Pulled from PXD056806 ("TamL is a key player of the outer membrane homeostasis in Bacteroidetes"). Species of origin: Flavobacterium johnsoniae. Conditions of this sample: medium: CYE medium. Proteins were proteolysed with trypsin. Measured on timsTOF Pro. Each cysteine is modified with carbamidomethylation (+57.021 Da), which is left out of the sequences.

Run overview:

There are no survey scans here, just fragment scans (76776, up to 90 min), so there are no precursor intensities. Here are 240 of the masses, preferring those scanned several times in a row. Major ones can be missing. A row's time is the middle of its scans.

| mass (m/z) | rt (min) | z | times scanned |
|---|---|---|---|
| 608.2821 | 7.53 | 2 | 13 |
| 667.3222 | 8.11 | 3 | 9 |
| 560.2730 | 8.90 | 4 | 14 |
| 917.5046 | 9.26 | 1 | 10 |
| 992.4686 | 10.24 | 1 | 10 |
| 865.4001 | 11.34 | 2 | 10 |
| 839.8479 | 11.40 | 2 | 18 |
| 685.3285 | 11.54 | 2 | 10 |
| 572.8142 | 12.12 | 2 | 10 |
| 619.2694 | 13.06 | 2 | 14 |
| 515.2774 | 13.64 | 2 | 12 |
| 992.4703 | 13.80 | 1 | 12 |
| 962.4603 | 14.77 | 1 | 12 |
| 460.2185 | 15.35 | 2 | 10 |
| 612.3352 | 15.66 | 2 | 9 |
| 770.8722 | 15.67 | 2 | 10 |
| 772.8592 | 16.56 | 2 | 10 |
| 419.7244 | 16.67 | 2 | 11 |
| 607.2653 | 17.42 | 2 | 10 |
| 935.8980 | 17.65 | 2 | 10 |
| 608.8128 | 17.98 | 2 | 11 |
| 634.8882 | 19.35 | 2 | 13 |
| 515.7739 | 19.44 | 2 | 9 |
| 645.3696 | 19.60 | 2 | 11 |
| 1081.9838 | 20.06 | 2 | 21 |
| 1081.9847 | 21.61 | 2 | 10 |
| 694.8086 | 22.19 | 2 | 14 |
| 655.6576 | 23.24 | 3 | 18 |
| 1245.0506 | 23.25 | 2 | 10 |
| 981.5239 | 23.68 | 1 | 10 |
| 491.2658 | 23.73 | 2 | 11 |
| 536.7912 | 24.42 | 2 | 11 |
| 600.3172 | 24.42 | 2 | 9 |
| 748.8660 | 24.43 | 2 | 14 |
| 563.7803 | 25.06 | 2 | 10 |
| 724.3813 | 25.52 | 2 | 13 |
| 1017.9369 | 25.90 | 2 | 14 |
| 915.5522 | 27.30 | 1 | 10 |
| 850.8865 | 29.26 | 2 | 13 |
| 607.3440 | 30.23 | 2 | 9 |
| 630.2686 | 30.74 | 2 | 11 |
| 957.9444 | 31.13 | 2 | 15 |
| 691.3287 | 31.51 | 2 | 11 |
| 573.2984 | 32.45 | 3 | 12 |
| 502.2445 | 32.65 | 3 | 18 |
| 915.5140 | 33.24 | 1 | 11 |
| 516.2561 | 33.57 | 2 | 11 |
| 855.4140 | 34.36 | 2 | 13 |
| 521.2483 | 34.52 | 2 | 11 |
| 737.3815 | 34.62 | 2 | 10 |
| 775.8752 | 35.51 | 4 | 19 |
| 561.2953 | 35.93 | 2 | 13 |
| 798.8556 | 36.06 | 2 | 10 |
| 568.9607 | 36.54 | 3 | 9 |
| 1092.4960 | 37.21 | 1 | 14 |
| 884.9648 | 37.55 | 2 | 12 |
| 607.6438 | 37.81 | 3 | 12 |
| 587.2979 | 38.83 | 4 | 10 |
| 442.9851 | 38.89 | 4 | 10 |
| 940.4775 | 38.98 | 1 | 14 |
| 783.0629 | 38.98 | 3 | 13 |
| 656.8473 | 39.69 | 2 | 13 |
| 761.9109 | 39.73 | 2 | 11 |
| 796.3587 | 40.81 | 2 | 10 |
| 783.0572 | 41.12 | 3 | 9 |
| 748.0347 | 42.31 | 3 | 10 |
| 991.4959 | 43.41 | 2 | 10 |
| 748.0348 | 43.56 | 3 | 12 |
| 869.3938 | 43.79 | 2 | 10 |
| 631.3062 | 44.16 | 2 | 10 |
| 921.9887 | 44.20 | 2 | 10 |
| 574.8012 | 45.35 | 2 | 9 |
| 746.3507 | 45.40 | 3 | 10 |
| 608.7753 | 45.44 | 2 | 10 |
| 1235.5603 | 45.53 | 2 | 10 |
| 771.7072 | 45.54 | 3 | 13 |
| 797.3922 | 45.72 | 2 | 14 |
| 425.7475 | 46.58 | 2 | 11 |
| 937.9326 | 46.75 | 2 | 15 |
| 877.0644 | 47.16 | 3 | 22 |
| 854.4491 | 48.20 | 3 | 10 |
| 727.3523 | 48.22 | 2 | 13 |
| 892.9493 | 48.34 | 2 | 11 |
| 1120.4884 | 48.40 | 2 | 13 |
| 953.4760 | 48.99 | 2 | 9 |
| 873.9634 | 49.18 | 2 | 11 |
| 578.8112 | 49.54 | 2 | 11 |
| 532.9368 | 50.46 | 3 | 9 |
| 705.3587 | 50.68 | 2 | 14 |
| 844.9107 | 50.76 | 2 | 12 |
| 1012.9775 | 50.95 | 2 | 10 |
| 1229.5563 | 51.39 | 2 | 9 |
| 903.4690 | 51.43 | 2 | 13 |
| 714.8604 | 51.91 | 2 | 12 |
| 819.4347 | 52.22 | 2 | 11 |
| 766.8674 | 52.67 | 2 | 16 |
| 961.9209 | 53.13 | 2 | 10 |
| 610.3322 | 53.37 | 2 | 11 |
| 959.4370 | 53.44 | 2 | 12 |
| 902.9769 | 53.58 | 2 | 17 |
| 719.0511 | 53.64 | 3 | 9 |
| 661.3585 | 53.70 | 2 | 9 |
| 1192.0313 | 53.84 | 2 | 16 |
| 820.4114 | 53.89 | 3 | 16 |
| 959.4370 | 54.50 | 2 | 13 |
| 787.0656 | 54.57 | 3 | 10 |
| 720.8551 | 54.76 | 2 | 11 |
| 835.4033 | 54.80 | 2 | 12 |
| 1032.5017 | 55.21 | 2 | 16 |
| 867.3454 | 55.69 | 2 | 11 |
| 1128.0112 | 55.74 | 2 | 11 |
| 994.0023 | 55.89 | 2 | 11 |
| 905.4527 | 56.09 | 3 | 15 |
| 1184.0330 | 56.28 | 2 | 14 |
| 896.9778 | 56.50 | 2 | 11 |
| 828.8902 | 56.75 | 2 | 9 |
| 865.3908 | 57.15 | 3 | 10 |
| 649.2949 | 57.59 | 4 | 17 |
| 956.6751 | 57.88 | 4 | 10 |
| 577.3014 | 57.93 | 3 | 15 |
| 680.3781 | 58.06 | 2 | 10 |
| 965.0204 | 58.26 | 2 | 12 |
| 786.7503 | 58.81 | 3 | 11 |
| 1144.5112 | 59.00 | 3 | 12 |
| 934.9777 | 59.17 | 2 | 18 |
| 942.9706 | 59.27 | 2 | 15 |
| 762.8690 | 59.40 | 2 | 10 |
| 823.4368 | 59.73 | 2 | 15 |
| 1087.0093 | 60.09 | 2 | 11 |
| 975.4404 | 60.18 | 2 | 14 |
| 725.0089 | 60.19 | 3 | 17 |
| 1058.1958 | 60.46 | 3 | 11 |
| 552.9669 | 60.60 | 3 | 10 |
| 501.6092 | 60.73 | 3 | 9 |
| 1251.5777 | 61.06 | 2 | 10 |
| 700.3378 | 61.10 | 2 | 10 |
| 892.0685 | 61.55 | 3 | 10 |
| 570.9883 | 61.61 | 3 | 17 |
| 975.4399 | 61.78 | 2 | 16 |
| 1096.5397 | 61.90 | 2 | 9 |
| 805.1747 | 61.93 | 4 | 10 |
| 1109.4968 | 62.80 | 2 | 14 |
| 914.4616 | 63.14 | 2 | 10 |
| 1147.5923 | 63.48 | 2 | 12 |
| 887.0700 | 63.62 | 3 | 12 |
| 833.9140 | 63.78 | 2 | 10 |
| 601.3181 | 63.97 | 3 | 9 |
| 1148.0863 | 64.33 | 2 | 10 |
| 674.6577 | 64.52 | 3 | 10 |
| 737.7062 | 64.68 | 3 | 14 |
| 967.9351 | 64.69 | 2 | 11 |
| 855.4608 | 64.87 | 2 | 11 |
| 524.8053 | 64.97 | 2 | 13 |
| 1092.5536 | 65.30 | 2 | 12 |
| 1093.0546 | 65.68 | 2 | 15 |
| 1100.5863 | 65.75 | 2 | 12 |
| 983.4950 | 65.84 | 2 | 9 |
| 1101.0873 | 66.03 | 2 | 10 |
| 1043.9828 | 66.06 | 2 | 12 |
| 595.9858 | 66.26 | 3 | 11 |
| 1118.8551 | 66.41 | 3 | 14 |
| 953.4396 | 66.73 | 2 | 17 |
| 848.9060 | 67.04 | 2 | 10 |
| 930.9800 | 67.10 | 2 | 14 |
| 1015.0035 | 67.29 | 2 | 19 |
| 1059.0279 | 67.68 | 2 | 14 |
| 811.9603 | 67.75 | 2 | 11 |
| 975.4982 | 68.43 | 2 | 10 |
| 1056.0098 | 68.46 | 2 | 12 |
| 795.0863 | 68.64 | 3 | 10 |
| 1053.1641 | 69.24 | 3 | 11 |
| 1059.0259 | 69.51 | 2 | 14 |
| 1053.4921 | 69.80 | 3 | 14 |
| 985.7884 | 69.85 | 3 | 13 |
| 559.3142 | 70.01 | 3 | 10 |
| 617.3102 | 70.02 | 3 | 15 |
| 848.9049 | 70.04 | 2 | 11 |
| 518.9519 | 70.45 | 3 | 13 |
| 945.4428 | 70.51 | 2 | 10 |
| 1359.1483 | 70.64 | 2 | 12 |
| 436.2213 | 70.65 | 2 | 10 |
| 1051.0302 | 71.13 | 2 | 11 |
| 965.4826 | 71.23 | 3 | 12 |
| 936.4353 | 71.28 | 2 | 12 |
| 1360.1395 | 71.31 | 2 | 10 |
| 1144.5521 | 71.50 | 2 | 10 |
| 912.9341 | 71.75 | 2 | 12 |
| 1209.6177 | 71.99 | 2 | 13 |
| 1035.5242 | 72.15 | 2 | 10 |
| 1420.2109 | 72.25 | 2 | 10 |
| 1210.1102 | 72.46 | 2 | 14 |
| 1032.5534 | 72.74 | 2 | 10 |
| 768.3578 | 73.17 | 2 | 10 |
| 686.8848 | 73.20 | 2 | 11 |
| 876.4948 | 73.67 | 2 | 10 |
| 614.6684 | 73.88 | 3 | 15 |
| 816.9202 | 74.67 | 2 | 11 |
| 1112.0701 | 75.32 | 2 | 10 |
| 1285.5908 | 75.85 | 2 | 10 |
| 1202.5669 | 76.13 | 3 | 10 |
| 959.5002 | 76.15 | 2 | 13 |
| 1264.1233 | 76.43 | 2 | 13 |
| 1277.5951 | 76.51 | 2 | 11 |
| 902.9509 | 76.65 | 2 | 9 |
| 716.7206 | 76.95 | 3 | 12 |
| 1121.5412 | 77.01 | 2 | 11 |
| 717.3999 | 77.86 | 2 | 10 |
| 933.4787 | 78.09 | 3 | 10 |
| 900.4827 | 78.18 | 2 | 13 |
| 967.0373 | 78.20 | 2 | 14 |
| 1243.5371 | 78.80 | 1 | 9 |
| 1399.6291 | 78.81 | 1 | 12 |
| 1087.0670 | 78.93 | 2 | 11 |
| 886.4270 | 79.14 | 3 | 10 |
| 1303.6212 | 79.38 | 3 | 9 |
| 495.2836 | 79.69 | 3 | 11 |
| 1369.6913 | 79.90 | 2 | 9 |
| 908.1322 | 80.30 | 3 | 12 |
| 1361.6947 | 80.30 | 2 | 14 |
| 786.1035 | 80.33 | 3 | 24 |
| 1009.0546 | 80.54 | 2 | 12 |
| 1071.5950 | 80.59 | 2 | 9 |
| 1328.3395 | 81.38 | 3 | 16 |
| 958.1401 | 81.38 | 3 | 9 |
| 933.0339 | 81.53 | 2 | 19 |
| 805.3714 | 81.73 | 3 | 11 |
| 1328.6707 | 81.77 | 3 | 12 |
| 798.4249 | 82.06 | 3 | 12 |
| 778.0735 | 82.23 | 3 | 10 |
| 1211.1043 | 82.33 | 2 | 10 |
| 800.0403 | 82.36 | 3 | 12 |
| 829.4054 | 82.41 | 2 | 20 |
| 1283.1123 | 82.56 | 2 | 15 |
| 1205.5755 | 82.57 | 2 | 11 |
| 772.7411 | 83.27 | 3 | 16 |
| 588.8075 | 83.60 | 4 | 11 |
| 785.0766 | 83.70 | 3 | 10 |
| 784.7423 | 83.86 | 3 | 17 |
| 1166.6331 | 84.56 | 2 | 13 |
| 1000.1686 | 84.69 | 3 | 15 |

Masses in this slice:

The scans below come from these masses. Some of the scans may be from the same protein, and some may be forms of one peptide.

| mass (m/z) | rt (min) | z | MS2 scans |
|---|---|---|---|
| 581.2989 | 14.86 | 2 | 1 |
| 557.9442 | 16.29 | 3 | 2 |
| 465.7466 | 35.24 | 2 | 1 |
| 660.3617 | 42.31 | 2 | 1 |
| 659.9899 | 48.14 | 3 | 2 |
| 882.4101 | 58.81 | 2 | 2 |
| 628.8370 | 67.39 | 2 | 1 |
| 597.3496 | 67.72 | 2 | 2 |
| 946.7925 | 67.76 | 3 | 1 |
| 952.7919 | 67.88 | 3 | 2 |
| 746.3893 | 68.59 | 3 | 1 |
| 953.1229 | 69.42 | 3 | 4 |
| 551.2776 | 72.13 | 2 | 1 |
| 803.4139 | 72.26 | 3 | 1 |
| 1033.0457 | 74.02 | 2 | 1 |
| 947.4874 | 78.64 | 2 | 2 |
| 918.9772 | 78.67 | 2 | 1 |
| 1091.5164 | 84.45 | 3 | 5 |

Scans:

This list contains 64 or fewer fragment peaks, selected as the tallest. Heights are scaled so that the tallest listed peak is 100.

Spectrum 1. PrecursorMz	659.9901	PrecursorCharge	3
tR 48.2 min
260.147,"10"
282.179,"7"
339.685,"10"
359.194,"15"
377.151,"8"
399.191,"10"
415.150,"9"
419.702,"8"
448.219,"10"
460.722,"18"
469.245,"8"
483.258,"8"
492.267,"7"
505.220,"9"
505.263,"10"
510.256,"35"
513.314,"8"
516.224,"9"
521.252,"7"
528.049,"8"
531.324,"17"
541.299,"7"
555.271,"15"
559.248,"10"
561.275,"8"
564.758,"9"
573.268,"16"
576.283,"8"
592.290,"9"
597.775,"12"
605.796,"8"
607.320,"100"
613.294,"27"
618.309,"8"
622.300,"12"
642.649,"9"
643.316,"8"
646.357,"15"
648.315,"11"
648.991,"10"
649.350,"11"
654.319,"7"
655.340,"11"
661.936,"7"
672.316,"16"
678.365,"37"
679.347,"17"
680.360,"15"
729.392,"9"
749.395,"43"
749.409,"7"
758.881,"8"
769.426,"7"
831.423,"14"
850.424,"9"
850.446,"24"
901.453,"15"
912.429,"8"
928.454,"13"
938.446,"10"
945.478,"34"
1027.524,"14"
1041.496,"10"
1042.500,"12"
What each peak is:
mz,ion
607.320,y5
749.395,y7
678.365,y6
613.294,b5
850.446,y8
460.722,y9-17^2
1042.500,b9 iso1
448.219,b4-18
1041.496,b9
339.685,y6^2
564.758,b10^2
469.245,y9^2
912.429,b8
654.319,p-17^3
521.252,b9^2
Top hit: SKSYFIADESTAAGQQFK
ID confidence: highly likely
Source protein: Hypothetical lipoprotein (Fjoh_5006, A5F9W8)

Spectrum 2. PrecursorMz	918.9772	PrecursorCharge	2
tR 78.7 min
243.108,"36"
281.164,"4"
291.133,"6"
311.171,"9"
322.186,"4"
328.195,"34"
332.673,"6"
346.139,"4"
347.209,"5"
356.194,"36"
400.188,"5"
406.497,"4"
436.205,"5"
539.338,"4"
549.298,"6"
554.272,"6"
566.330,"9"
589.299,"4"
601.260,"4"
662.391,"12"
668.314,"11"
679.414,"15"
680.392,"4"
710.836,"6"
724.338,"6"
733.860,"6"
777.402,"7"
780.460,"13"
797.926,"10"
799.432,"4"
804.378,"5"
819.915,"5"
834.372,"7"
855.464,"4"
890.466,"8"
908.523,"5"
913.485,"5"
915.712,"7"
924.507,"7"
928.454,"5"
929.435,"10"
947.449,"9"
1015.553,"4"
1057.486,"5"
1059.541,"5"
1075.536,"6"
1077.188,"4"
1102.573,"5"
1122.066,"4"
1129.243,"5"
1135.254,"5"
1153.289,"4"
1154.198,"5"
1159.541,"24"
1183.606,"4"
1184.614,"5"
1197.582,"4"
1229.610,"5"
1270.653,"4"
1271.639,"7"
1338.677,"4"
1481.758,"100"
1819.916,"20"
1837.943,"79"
What each peak is:
mz,ion
1481.758,y12
356.194,b4
243.108,b3
328.195,a4
679.414,b7
780.460,b8
662.391,b7-17
668.314,y5
797.926,y13^2
929.435,y7
566.330,b6
890.466,y15^2
1271.639,y10
554.272,y4
549.298,b6-17
908.523,b9
1057.486,y8
436.205,y3-17
322.186,y2
Top hit: GANLPLITQNFNTMFR
ID confidence: almost certain
Source protein: Hypothetical lipoprotein (Fjoh_5006, A5F9W8)

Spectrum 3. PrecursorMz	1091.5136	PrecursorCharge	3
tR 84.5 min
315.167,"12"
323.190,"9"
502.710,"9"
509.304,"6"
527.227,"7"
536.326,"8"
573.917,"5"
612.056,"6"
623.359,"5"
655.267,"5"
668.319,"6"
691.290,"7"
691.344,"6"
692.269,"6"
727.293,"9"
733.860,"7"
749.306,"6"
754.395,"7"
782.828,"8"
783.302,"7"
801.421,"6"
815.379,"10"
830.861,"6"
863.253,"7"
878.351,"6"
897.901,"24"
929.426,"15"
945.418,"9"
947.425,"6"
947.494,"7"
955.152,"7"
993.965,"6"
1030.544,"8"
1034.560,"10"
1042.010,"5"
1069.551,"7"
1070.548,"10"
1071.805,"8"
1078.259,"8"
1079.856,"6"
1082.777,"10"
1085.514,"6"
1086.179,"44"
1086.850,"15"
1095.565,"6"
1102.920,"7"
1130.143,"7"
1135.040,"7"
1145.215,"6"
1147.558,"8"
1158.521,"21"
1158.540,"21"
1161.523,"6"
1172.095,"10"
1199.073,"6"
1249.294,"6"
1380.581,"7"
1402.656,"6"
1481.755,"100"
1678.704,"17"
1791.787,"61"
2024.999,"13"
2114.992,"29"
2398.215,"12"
Against scan 2, this peptide measures about 1435.58 Da heavier. Recurring here: that scan's y5, y7 and y12. Moved by the same mass: that scan's b3 to 1678.704 (b18 here), b4 to 1791.787 (b19 here), b7 to 2114.992 (b22 here).
What each peak is:
mz,ion
1481.755,y12
1791.787,b19
2114.992,b22
1158.540,y9
1678.704,b18
929.426,y7
2024.999,y18
815.379,y6
727.293,b8-18
947.494,y17^2
1069.551,y19^2
1085.514,p-18^3
668.319,y5
Top hit: LSDNNSGGMGAMIMGGANLPLITQNFNTMFR
ID confidence: highly likely
Source protein: Hypothetical lipoprotein (Fjoh_5006, A5F9W8)

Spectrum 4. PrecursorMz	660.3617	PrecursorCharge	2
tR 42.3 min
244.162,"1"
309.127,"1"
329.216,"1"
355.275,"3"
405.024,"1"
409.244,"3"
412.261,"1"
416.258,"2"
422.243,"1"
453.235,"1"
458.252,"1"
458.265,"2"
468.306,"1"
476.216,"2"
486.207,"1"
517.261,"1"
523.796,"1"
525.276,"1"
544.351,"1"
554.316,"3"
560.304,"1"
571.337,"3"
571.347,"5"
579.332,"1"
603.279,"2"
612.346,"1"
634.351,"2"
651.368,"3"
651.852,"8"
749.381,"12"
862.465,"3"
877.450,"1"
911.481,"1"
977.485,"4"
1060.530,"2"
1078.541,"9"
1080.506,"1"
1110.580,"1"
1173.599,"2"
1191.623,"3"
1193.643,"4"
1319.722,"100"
What each peak is:
mz,ion
1319.722,p
749.381,y7
1078.541,y10
651.852,p-17^2
571.347,b5
977.485,y9
862.465,y8
409.244,y3
1191.623,y11
554.316,b5-17
603.279,internal PAGDYV
1060.530,y10-18
1173.599,b11
458.265,b4
911.481,b9
Top hit: KLTDIPAGDYVK
ID confidence: almost certain
Source protein: Hypothetical lipoprotein (Fjoh_5006, A5F9W8)

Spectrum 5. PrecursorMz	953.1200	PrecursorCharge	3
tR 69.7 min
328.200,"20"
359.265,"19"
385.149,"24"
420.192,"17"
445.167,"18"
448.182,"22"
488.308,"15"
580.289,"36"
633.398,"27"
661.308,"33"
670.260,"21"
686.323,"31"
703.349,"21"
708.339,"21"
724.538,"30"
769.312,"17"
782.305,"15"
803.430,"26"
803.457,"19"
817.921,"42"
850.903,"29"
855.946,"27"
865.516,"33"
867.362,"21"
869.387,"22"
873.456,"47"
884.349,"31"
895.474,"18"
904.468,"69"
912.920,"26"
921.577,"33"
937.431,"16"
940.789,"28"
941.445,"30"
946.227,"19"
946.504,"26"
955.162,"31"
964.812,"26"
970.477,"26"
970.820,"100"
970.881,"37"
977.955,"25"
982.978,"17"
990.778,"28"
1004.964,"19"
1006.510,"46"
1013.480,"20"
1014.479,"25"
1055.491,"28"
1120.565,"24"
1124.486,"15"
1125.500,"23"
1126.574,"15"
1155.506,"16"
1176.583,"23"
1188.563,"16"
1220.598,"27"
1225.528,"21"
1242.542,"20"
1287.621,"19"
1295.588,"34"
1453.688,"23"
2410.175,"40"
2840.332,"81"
What each peak is:
mz,ion
904.468,y8
873.456,y16^2
2410.175,y22
580.289,y11-17^2
884.349,b8
803.430,y7
1176.583,y11
448.182,b4
1225.528,b11
703.349,y13^2
359.265,y3
1287.621,y12-17
445.167,internal SNNE
769.312,b7
488.308,y4
Top hit: FDNAYGTN[+0.9840]DLILNTQGNTTSNNEVLK
ID confidence: highly likely
Source protein: Hypothetical lipoprotein (Fjoh_5006, A5F9W8)

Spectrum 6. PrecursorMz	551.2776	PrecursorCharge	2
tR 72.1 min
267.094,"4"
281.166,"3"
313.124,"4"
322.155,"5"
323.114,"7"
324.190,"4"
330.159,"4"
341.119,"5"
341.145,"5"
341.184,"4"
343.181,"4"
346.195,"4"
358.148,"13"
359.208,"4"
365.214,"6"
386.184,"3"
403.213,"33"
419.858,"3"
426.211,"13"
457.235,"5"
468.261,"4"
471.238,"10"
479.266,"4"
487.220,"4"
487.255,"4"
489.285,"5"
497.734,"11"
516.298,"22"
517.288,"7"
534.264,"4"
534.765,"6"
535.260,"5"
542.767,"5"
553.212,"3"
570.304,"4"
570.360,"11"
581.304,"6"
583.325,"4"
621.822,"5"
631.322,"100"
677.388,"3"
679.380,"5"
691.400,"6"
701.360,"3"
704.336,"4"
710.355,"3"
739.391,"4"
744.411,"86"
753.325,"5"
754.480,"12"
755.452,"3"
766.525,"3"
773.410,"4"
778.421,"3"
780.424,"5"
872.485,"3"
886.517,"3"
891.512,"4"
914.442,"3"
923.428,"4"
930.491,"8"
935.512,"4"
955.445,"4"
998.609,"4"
What each peak is:
mz,ion
631.322,y5
744.411,y6
403.213,y3
516.298,y4
358.148,b3
471.238,b4
930.491,y7
542.767,p-17^2
457.235,y7-17^2
330.159,a3
386.184,y3-17
Top hit: GNWLDLPMR
ID confidence: almost certain
Source protein: Aldehyde dehydrogenase (SAMN05444388_102244, A0A1M6XF34)

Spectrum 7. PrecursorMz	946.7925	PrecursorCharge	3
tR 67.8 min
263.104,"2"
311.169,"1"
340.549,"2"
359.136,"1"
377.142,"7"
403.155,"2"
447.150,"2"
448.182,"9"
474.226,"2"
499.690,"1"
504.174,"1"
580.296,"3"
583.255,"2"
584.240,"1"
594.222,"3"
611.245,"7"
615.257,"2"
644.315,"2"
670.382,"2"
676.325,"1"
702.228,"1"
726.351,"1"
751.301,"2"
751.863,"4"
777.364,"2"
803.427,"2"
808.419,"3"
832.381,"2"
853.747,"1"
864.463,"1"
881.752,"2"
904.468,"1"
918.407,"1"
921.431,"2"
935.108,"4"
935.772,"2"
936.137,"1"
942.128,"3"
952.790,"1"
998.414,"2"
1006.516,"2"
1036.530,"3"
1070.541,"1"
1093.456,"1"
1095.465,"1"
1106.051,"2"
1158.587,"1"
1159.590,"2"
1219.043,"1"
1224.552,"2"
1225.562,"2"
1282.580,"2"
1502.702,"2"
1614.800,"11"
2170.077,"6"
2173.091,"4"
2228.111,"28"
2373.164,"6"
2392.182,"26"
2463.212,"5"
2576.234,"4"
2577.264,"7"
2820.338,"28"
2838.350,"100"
What each peak is:
mz,ion
2838.350,p
2228.111,y21
1614.800,y15
448.182,b4
377.142,b3
611.245,b5
2373.164,y22-18
2576.234,y24
594.222,b5-17
803.427,y7
751.301,b7-18
1159.590,y11 iso1
263.104,b2
1106.051,y21-17^2
1224.552,b11
904.468,y8
1093.456,b10-18
1158.587,y11
359.136,b3-18
864.463,y16^2
Top hit: FDNAYGTNDLILNTQGNT[-18.0106]TSNNEVLK
ID confidence: less likely
Alternative assignments: FDNAYGTNDLILNT[-18.0106]QGNTTSNNEVLK, less likely
These differ only in where the modification sits.
Source protein: Hypothetical lipoprotein (Fjoh_5006, A5F9W8), if the peptide is right

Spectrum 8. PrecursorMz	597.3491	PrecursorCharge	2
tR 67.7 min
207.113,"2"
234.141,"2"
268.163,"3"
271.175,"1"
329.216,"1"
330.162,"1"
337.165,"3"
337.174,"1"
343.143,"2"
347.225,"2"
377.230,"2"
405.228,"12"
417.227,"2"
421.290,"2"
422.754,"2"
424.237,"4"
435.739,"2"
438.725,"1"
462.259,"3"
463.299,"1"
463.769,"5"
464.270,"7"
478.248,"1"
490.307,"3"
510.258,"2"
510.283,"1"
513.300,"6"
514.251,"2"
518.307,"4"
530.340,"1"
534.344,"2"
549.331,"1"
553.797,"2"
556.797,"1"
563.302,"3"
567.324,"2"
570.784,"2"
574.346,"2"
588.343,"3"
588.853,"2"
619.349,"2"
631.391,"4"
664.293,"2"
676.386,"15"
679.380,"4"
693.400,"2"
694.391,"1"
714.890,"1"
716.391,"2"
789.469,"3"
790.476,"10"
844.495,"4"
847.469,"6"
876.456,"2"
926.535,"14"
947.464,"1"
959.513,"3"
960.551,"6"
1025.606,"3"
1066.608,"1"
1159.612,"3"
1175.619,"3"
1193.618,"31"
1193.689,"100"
What each peak is:
mz,ion
1193.689,p
676.386,y6
926.535,y8
405.228,b4
847.469,b8
960.551,b9
513.300,y9^2
463.769,y8^2
518.307,b5
631.391,b6
424.237,b8^2
789.469,y7
1025.606,y9
462.259,y4
588.343,p-18^2
268.163,b3
563.302,y5
377.230,a4
347.225,y3
234.141,y2
330.162,internal ITD
463.299,internal VHII
329.216,y3-18
Top hit: PAVHIITDLSK
ID confidence: almost certain
Source protein: Hypothetical lipoprotein (Fjoh_5006, A5F9W8)

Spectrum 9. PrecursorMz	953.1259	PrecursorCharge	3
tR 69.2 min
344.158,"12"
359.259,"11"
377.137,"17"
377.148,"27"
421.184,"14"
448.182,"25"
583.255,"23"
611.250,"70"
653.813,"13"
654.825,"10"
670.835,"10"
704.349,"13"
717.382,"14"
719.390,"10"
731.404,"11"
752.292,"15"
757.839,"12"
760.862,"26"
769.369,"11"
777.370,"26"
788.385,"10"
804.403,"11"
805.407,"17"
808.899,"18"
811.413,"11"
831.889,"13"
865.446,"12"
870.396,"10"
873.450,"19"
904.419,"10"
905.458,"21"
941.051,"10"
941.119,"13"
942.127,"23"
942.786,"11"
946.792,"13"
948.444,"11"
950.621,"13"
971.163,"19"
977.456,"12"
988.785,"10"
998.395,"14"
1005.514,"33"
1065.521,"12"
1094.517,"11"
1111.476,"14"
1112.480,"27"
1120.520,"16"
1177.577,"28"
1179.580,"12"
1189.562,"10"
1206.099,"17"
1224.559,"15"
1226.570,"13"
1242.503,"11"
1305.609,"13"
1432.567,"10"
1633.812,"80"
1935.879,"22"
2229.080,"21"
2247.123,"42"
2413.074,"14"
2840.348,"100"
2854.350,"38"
What each peak is:
mz,ion
1633.812,y15
611.250,b5
2247.123,y21
1177.577,y11
377.148,b3
760.862,y14^2
448.182,b4
583.255,a5
1935.879,b18-17
905.458,y8
808.899,y15-17^2
752.292,b7-17
1224.559,b11
717.382,y6
1111.476,b10
998.395,b9
344.158,internal NTQ
865.446,y16-17^2
Top hit: FDNAYGTNDLILNTQGNTTSN[+0.9840]NEVLK
ID confidence: about even
Alternative assignments: FDNAYGTNDLILNTQGNTTSNN[+0.9840]EVLK, about even
These differ only in where the modification sits.
Source protein: Hypothetical lipoprotein (Fjoh_5006, A5F9W8)

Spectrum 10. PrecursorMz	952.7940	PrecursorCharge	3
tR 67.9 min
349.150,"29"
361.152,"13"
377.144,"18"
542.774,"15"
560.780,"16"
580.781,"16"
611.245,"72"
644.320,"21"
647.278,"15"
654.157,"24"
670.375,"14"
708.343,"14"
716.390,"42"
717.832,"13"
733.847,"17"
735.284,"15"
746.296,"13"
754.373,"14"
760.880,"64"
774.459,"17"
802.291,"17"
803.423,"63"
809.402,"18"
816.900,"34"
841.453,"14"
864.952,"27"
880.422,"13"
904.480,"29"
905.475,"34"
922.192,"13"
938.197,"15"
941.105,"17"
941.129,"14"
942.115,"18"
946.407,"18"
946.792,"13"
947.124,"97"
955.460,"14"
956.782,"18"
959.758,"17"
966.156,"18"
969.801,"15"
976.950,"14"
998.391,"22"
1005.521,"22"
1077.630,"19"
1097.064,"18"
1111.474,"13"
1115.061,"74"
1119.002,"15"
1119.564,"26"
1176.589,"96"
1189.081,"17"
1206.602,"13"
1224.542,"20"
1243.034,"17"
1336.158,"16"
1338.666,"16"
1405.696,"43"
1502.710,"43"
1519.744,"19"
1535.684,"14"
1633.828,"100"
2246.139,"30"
Compared with scan 5, the neutral mass is about 0.98 Da lighter. Recurring here: scan 5's y7, y8 and y11. Shifted by that mass: that scan's b11 to 1224.542.
What each peak is:
mz,ion
947.124,p-17^3
1176.589,y11
1115.061,y21-17^2
611.245,b5
803.423,y7
1502.710,y14-17
1405.696,y13
716.390,y6
816.900,y15^2
2246.139,y21
904.480,y8
349.150,a3
864.952,y16-17^2
1119.564,y10
998.391,b9
1005.521,y9
644.320,y12-17^2
1224.542,b11
1519.744,y14
377.144,b3
1535.684,b14-17
946.792,p-18^3
1111.474,b10
Top hit: FDNAYGTNDLILNTQGNTTSNNEVLK
ID confidence: almost certain
Source protein: Hypothetical lipoprotein (Fjoh_5006, A5F9W8)

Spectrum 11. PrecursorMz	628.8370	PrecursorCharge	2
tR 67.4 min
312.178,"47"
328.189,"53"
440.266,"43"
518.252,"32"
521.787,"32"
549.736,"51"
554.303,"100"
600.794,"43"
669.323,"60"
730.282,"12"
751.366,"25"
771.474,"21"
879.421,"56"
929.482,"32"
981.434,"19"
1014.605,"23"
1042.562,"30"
What each peak is:
mz,ion
554.303,y4
669.323,y5
328.189,b3
312.178,y2
521.787,y8^2
929.482,y7
1042.562,y8
Top hit: DVLFIDEIHR
ID confidence: almost certain
Source protein: Holliday junction branch migration complex subunit RuvB (ruvB, A5FJE5)

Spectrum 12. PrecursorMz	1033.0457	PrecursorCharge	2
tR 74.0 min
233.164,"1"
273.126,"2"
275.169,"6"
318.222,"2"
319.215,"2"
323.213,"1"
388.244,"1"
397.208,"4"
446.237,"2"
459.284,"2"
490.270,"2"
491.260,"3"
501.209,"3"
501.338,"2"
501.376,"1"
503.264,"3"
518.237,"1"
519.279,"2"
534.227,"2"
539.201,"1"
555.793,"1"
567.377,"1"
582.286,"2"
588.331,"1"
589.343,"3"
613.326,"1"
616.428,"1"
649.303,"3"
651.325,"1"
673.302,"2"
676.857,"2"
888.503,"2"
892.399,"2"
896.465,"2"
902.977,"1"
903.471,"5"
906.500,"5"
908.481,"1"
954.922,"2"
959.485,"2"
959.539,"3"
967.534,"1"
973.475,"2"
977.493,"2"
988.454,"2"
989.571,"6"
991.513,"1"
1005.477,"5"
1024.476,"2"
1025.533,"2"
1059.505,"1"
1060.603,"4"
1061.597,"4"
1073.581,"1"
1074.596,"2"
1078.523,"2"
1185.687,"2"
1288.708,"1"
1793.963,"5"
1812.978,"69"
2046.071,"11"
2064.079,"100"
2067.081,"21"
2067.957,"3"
What each peak is:
mz,ion
989.571,y8
275.169,y2
1005.477,b9
1061.597,y9 iso1
1060.603,y9
503.264,b5
988.454,b9-17
501.338,y4
892.399,b8
446.237,b4
1059.505,b10-17
233.164,a2
902.977,y16^2
Top hit: FINAGQTCIAPDYILIQK
ID confidence: highly likely
Source protein: Aldehyde dehydrogenase (SAMN05444388_102244, A0A1M6XF34)

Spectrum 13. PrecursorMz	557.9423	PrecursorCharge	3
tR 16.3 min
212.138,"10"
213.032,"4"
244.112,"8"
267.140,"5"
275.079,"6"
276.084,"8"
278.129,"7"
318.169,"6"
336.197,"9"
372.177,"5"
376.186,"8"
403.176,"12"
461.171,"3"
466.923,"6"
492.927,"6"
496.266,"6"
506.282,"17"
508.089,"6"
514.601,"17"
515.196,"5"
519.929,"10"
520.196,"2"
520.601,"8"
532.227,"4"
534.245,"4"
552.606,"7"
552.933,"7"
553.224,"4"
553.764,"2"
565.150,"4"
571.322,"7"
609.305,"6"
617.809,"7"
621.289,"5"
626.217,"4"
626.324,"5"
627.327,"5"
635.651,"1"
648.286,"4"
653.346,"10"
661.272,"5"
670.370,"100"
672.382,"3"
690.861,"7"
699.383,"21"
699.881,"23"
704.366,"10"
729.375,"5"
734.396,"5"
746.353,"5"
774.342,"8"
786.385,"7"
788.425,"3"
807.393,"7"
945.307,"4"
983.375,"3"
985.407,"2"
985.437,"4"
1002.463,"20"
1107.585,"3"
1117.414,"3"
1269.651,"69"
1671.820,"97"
What each peak is:
mz,ion
670.370,y5
1671.820,p
1269.651,y10
699.881,y11^2 iso1
699.383,y11^2
1002.463,b8
506.282,y8^2
403.176,b3
519.929,y12^3
653.346,y5-17
774.342,b6
690.861,y11-17^2
496.266,internal PQNR
275.079,b2
746.353,a6
626.324,y10-18^2
661.272,b5
515.196,b4-17
372.177,internal EEI
985.437,b8-17
532.227,b4
Top hit: NCKEEILDPQNRR
ID confidence: highly likely
Source protein: Carbamoyltransferase (Fjoh_3910, A5FCZ2)

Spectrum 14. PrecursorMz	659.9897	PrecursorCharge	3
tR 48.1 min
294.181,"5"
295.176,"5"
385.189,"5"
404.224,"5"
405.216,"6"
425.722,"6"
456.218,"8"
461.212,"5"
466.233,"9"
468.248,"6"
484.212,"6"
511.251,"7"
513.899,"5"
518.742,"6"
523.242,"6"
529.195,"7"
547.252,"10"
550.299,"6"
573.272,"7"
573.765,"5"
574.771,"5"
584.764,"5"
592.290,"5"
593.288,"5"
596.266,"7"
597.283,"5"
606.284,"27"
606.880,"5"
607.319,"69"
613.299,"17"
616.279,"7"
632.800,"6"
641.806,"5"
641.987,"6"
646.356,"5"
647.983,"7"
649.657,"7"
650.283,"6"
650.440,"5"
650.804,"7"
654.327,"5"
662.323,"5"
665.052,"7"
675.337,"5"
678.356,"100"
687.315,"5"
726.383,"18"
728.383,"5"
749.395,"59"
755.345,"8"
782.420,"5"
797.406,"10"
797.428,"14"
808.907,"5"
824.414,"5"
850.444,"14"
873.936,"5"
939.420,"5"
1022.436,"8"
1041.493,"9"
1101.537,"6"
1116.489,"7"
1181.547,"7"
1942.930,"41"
Same precursor as scan 1 and at about the same time. Shared peaks include that scan's b5, b9, y5, y6, y7 and y8.
What each peak is:
mz,ion
678.356,y6
607.319,y5
749.395,y7
606.284,b11-18^2
726.383,b6
613.299,b5
797.428,b7
850.444,y8
466.233,b4
1041.493,b9
650.804,b12^2
596.266,b5-17
1181.547,y11
550.299,y4
425.722,y8^2
405.216,y3-17
641.806,b12-18^2
294.181,y2
461.212,internal GQQF
Top hit: SKSYFIADESTAAGQQFK
ID confidence: almost certain
Source protein: Hypothetical lipoprotein (Fjoh_5006, A5F9W8)

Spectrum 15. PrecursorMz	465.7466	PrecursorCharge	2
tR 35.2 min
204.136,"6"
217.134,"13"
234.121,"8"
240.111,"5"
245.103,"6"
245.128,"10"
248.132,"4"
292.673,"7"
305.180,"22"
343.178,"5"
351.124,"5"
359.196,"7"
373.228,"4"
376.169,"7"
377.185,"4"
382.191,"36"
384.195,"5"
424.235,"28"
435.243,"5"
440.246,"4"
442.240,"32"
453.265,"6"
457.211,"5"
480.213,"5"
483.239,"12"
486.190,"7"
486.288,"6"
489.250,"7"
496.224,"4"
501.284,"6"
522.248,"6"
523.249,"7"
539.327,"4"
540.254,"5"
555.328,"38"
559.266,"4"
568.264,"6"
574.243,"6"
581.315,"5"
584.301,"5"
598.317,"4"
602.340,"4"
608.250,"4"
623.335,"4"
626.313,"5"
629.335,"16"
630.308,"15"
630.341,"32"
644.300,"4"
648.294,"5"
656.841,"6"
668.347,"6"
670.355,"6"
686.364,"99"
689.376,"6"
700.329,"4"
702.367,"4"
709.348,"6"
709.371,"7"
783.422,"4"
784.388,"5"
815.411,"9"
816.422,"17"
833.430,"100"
What each peak is:
mz,ion
833.430,y7
686.364,y6
555.328,y5
382.191,internal MIH
442.240,y4
424.235,y4-18
305.180,y3
816.422,y7-17
217.134,a2
483.239,internal MIHT
245.128,b2
815.411,y7-18
489.250,b4
376.169,b3
709.348,b6-18
668.347,y6-18
204.136,y2
626.313,b5
784.388,b7
598.317,a5
Top hit: PFMIHTGK
ID confidence: almost certain
Source protein: Hypothetical lipoprotein (Fjoh_5006, A5F9W8)

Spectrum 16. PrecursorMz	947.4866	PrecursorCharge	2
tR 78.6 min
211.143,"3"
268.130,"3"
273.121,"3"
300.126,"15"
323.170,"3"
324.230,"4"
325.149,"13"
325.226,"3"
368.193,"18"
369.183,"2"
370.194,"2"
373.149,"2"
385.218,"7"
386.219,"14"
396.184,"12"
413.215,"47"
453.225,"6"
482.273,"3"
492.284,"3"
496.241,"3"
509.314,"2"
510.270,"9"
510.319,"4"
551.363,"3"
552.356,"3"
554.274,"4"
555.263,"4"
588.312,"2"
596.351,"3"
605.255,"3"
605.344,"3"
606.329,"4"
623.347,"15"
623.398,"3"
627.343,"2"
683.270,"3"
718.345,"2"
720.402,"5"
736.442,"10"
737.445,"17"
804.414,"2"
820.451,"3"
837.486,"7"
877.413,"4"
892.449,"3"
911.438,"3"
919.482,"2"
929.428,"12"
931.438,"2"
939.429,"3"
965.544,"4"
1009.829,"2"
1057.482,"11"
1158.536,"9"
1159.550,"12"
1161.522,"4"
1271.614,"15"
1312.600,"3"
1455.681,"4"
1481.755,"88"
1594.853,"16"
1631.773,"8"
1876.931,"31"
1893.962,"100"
Compared with scan 2, the neutral mass is about 57.02 Da heavier. The peaks in common include that scan's y4, y7, y8, y10 and y12. Moved by the same mass: that scan's b3 to 300.126 (b4 here), b4 to 413.215 (b5 here), b6 to 623.347 (b7 here), b7 to 736.442 (b8 here), b8 to 837.486 (b9 here).
What each peak is:
mz,ion
1893.962,p
1481.755,y12
413.215,b5
1594.853,y13
300.126,b4
623.347,b7
1271.614,y10
396.184,b5-17
929.428,y7
1057.482,y8
736.442,b8
1158.536,y9
510.270,b6
385.218,a5
837.486,b9
453.225,y3
554.274,y4
965.544,b10
324.230,internal LPL
606.329,b7-17
820.451,b9-17
482.273,a6
211.143,internal LP
605.344,b7-18
Top hit: GGANLPLITQNFNTMFR
ID confidence: almost certain
Source protein: Hypothetical lipoprotein (Fjoh_5006, A5F9W8)

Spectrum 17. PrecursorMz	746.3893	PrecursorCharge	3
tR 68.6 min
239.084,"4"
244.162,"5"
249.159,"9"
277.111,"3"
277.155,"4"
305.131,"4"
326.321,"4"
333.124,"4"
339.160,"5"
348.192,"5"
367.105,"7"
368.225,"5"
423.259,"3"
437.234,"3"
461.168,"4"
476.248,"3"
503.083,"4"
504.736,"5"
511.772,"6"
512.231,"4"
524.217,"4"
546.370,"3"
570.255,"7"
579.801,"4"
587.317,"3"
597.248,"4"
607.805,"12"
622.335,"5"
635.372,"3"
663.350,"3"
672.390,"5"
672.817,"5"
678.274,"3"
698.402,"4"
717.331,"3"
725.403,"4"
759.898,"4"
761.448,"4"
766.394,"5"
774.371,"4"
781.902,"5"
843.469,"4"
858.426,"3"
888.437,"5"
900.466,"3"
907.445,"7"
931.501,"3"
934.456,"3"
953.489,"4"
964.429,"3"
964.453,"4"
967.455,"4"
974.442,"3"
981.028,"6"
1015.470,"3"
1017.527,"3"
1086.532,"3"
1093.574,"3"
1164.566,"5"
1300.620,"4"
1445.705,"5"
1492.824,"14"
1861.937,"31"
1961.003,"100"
What each peak is:
mz,ion
1961.003,y18
1861.937,y17
607.805,y11^2
249.159,a2
907.445,b17-17^2
348.192,internal VFT
244.162,y2
1445.705,y13-17
277.155,b2
1015.470,y9
Top hit: YIVSNVVFTKADGSTFTYPK
ID confidence: highly likely
Source protein: Hypothetical lipoprotein (Fjoh_5006, A5F9W8)

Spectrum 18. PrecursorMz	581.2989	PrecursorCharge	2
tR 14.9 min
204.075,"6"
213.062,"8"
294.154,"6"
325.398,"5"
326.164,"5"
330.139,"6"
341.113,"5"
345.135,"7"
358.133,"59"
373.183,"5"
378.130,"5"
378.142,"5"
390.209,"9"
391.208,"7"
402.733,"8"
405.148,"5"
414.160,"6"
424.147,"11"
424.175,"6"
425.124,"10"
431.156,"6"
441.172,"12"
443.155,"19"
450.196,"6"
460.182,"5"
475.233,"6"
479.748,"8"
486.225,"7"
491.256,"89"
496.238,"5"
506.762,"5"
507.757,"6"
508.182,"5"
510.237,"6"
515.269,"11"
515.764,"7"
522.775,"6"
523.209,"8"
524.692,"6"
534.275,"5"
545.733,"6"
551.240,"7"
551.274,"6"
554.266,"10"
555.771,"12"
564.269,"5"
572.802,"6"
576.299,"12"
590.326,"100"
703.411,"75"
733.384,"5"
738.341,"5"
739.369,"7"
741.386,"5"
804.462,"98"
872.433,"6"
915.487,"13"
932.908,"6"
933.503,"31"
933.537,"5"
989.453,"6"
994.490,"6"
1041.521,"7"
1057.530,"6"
What each peak is:
mz,ion
590.326,y5
804.462,y7
491.256,y4
703.411,y6
358.133,b3
933.503,y8
915.487,y8-18
441.172,b4-18
515.269,y9-18^2
390.209,y3
402.733,y7^2
515.764,y9-17^2
330.139,a3
341.113,b3-17
373.183,y3-17
Top hit: NNETIVTNTR
ID confidence: almost certain
Source protein: tRNA modification GTPase MnmE (mnmE, A5FGE0)

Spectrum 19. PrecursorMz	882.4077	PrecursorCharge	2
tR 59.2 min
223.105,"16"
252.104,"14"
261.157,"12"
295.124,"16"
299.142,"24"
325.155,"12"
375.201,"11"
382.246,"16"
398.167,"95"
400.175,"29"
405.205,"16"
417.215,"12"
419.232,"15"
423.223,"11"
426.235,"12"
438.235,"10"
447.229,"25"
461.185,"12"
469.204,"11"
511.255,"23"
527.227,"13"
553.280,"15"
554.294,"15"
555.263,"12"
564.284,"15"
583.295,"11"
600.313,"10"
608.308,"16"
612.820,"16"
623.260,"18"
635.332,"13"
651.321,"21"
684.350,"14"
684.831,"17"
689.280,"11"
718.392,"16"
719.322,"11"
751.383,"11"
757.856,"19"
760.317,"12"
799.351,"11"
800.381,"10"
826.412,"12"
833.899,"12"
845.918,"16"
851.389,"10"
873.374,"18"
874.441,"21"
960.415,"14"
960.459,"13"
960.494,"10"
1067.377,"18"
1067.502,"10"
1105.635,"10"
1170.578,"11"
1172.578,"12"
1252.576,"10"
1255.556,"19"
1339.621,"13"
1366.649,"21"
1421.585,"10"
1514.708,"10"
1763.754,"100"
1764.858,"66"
What each peak is:
mz,ion
398.167,b3
511.255,b4
1366.649,y13
223.105,a2
608.308,y5
564.284,b5-18
417.215,y8-18^2
423.223,y3
1067.502,y10
Top hit: SYFIADESTAAGQQ[+0.9840]FK
ID confidence: less likely
Source protein: Hypothetical lipoprotein (Fjoh_5006, A5F9W8), if the peptide is right

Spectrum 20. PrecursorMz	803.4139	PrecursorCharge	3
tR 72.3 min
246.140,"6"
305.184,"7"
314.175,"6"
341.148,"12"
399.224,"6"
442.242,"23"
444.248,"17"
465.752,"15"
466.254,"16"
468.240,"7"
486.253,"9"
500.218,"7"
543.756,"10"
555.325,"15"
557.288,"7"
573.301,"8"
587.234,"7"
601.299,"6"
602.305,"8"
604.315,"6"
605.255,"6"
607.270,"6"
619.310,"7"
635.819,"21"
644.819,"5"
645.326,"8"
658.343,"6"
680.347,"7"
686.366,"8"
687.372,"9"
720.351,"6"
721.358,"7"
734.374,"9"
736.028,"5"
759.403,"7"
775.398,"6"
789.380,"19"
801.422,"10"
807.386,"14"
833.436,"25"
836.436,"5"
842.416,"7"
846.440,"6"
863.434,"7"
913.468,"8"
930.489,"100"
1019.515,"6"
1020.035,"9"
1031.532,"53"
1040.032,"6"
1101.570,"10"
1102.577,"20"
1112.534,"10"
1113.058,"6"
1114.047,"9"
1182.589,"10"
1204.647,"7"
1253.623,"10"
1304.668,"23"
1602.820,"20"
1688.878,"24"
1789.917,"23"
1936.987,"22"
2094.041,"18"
Compared with scan 15, the neutral mass is about 1477.74 Da heavier. The peaks in common include scan 15's y3, y4, y5, y6 and y7.
What each peak is:
mz,ion
930.489,y8
1031.532,y9
833.436,y7
1688.878,y16
442.242,y4
1789.917,y17
1304.668,y12
1936.987,y18
1102.577,y10
789.380,b8-18
466.254,y8^2 iso1
555.325,y5
465.752,y8^2
807.386,b8
1112.534,y21^2
801.422,y15^2
602.305,y11^2
686.366,y6
913.468,y8-17
619.310,b6
305.184,y3
601.299,b6-18
314.175,b3
1019.515,y19^2
399.224,internal PTVT
720.351,b7
836.436,y16-17^2
Top hit: ALEGTFTSPTVTTATPFMIHTGK
ID confidence: almost certain
Source protein: Hypothetical lipoprotein (Fjoh_5006, A5F9W8)

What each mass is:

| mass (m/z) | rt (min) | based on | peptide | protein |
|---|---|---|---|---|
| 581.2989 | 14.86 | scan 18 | NNETIVTNTR | mnmE |
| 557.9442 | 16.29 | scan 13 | NCKEEILDPQNRR | Carbamoyltransferase (A5FCZ2) |
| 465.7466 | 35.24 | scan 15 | PFMIHTGK | Hypothetical lipoprotein (A5F9W8) |
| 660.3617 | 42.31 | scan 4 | KLTDIPAGDYVK | Hypothetical lipoprotein (A5F9W8) |
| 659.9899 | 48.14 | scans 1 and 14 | SKSYFIADESTAAGQQFK | Hypothetical lipoprotein (A5F9W8) |
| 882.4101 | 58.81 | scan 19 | SYFIADESTAAGQQ[+0.9840]FK (only a guess) | Hypothetical lipoprotein (A5F9W8), if the peptide is right |
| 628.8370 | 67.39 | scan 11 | DVLFIDEIHR | ruvB |
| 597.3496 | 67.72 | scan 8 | PAVHIITDLSK | Hypothetical lipoprotein (A5F9W8) |
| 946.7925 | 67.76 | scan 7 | FDNAYGTNDLILNTQGNT[-18.0106]TSNNEVLK (only a guess) | Hypothetical lipoprotein (A5F9W8), if the peptide is right |
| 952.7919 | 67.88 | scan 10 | FDNAYGTNDLILNTQGNTTSNNEVLK | Hypothetical lipoprotein (A5F9W8) |
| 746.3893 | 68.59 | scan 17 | YIVSNVVFTKADGSTFTYPK | Hypothetical lipoprotein (A5F9W8) |
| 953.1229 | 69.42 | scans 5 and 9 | FDNAYGTN[+0.9840]DLILNTQGNTTSNNEVLK | Hypothetical lipoprotein (A5F9W8) |
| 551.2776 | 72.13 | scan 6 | GNWLDLPMR | Aldehyde dehydrogenase (A0A1M6XF34) |
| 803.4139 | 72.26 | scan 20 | ALEGTFTSPTVTTATPFMIHTGK | Hypothetical lipoprotein (A5F9W8) |
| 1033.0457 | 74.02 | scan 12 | FINAGQTCIAPDYILIQK | Aldehyde dehydrogenase (A0A1M6XF34) |
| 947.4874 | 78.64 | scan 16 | GGANLPLITQNFNTMFR | Hypothetical lipoprotein (A5F9W8) |
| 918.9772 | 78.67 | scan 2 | GANLPLITQNFNTMFR | Hypothetical lipoprotein (A5F9W8) |
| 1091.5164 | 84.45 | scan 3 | LSDNNSGGMGAMIMGGANLPLITQNFNTMFR | Hypothetical lipoprotein (A5F9W8) |

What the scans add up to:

- Scans 1, 2, 3, 4, 5, 8, 9, 10, 14, 15, 16, 17 and 20: 10 peptides of Hypothetical lipoprotein (Fjoh_5006, A5F9W8). These scans cover residues 39-64, 70-118, 161-183, 209-219 and 229-259 of its 266 residues. Scans 7 and 19 may belong here too.
- Scans 6 and 12: 2 peptides of Aldehyde dehydrogenase (SAMN05444388_102244, A0A1M6XF34). These scans cover residues 221-238 and 416-424 of its 442 residues.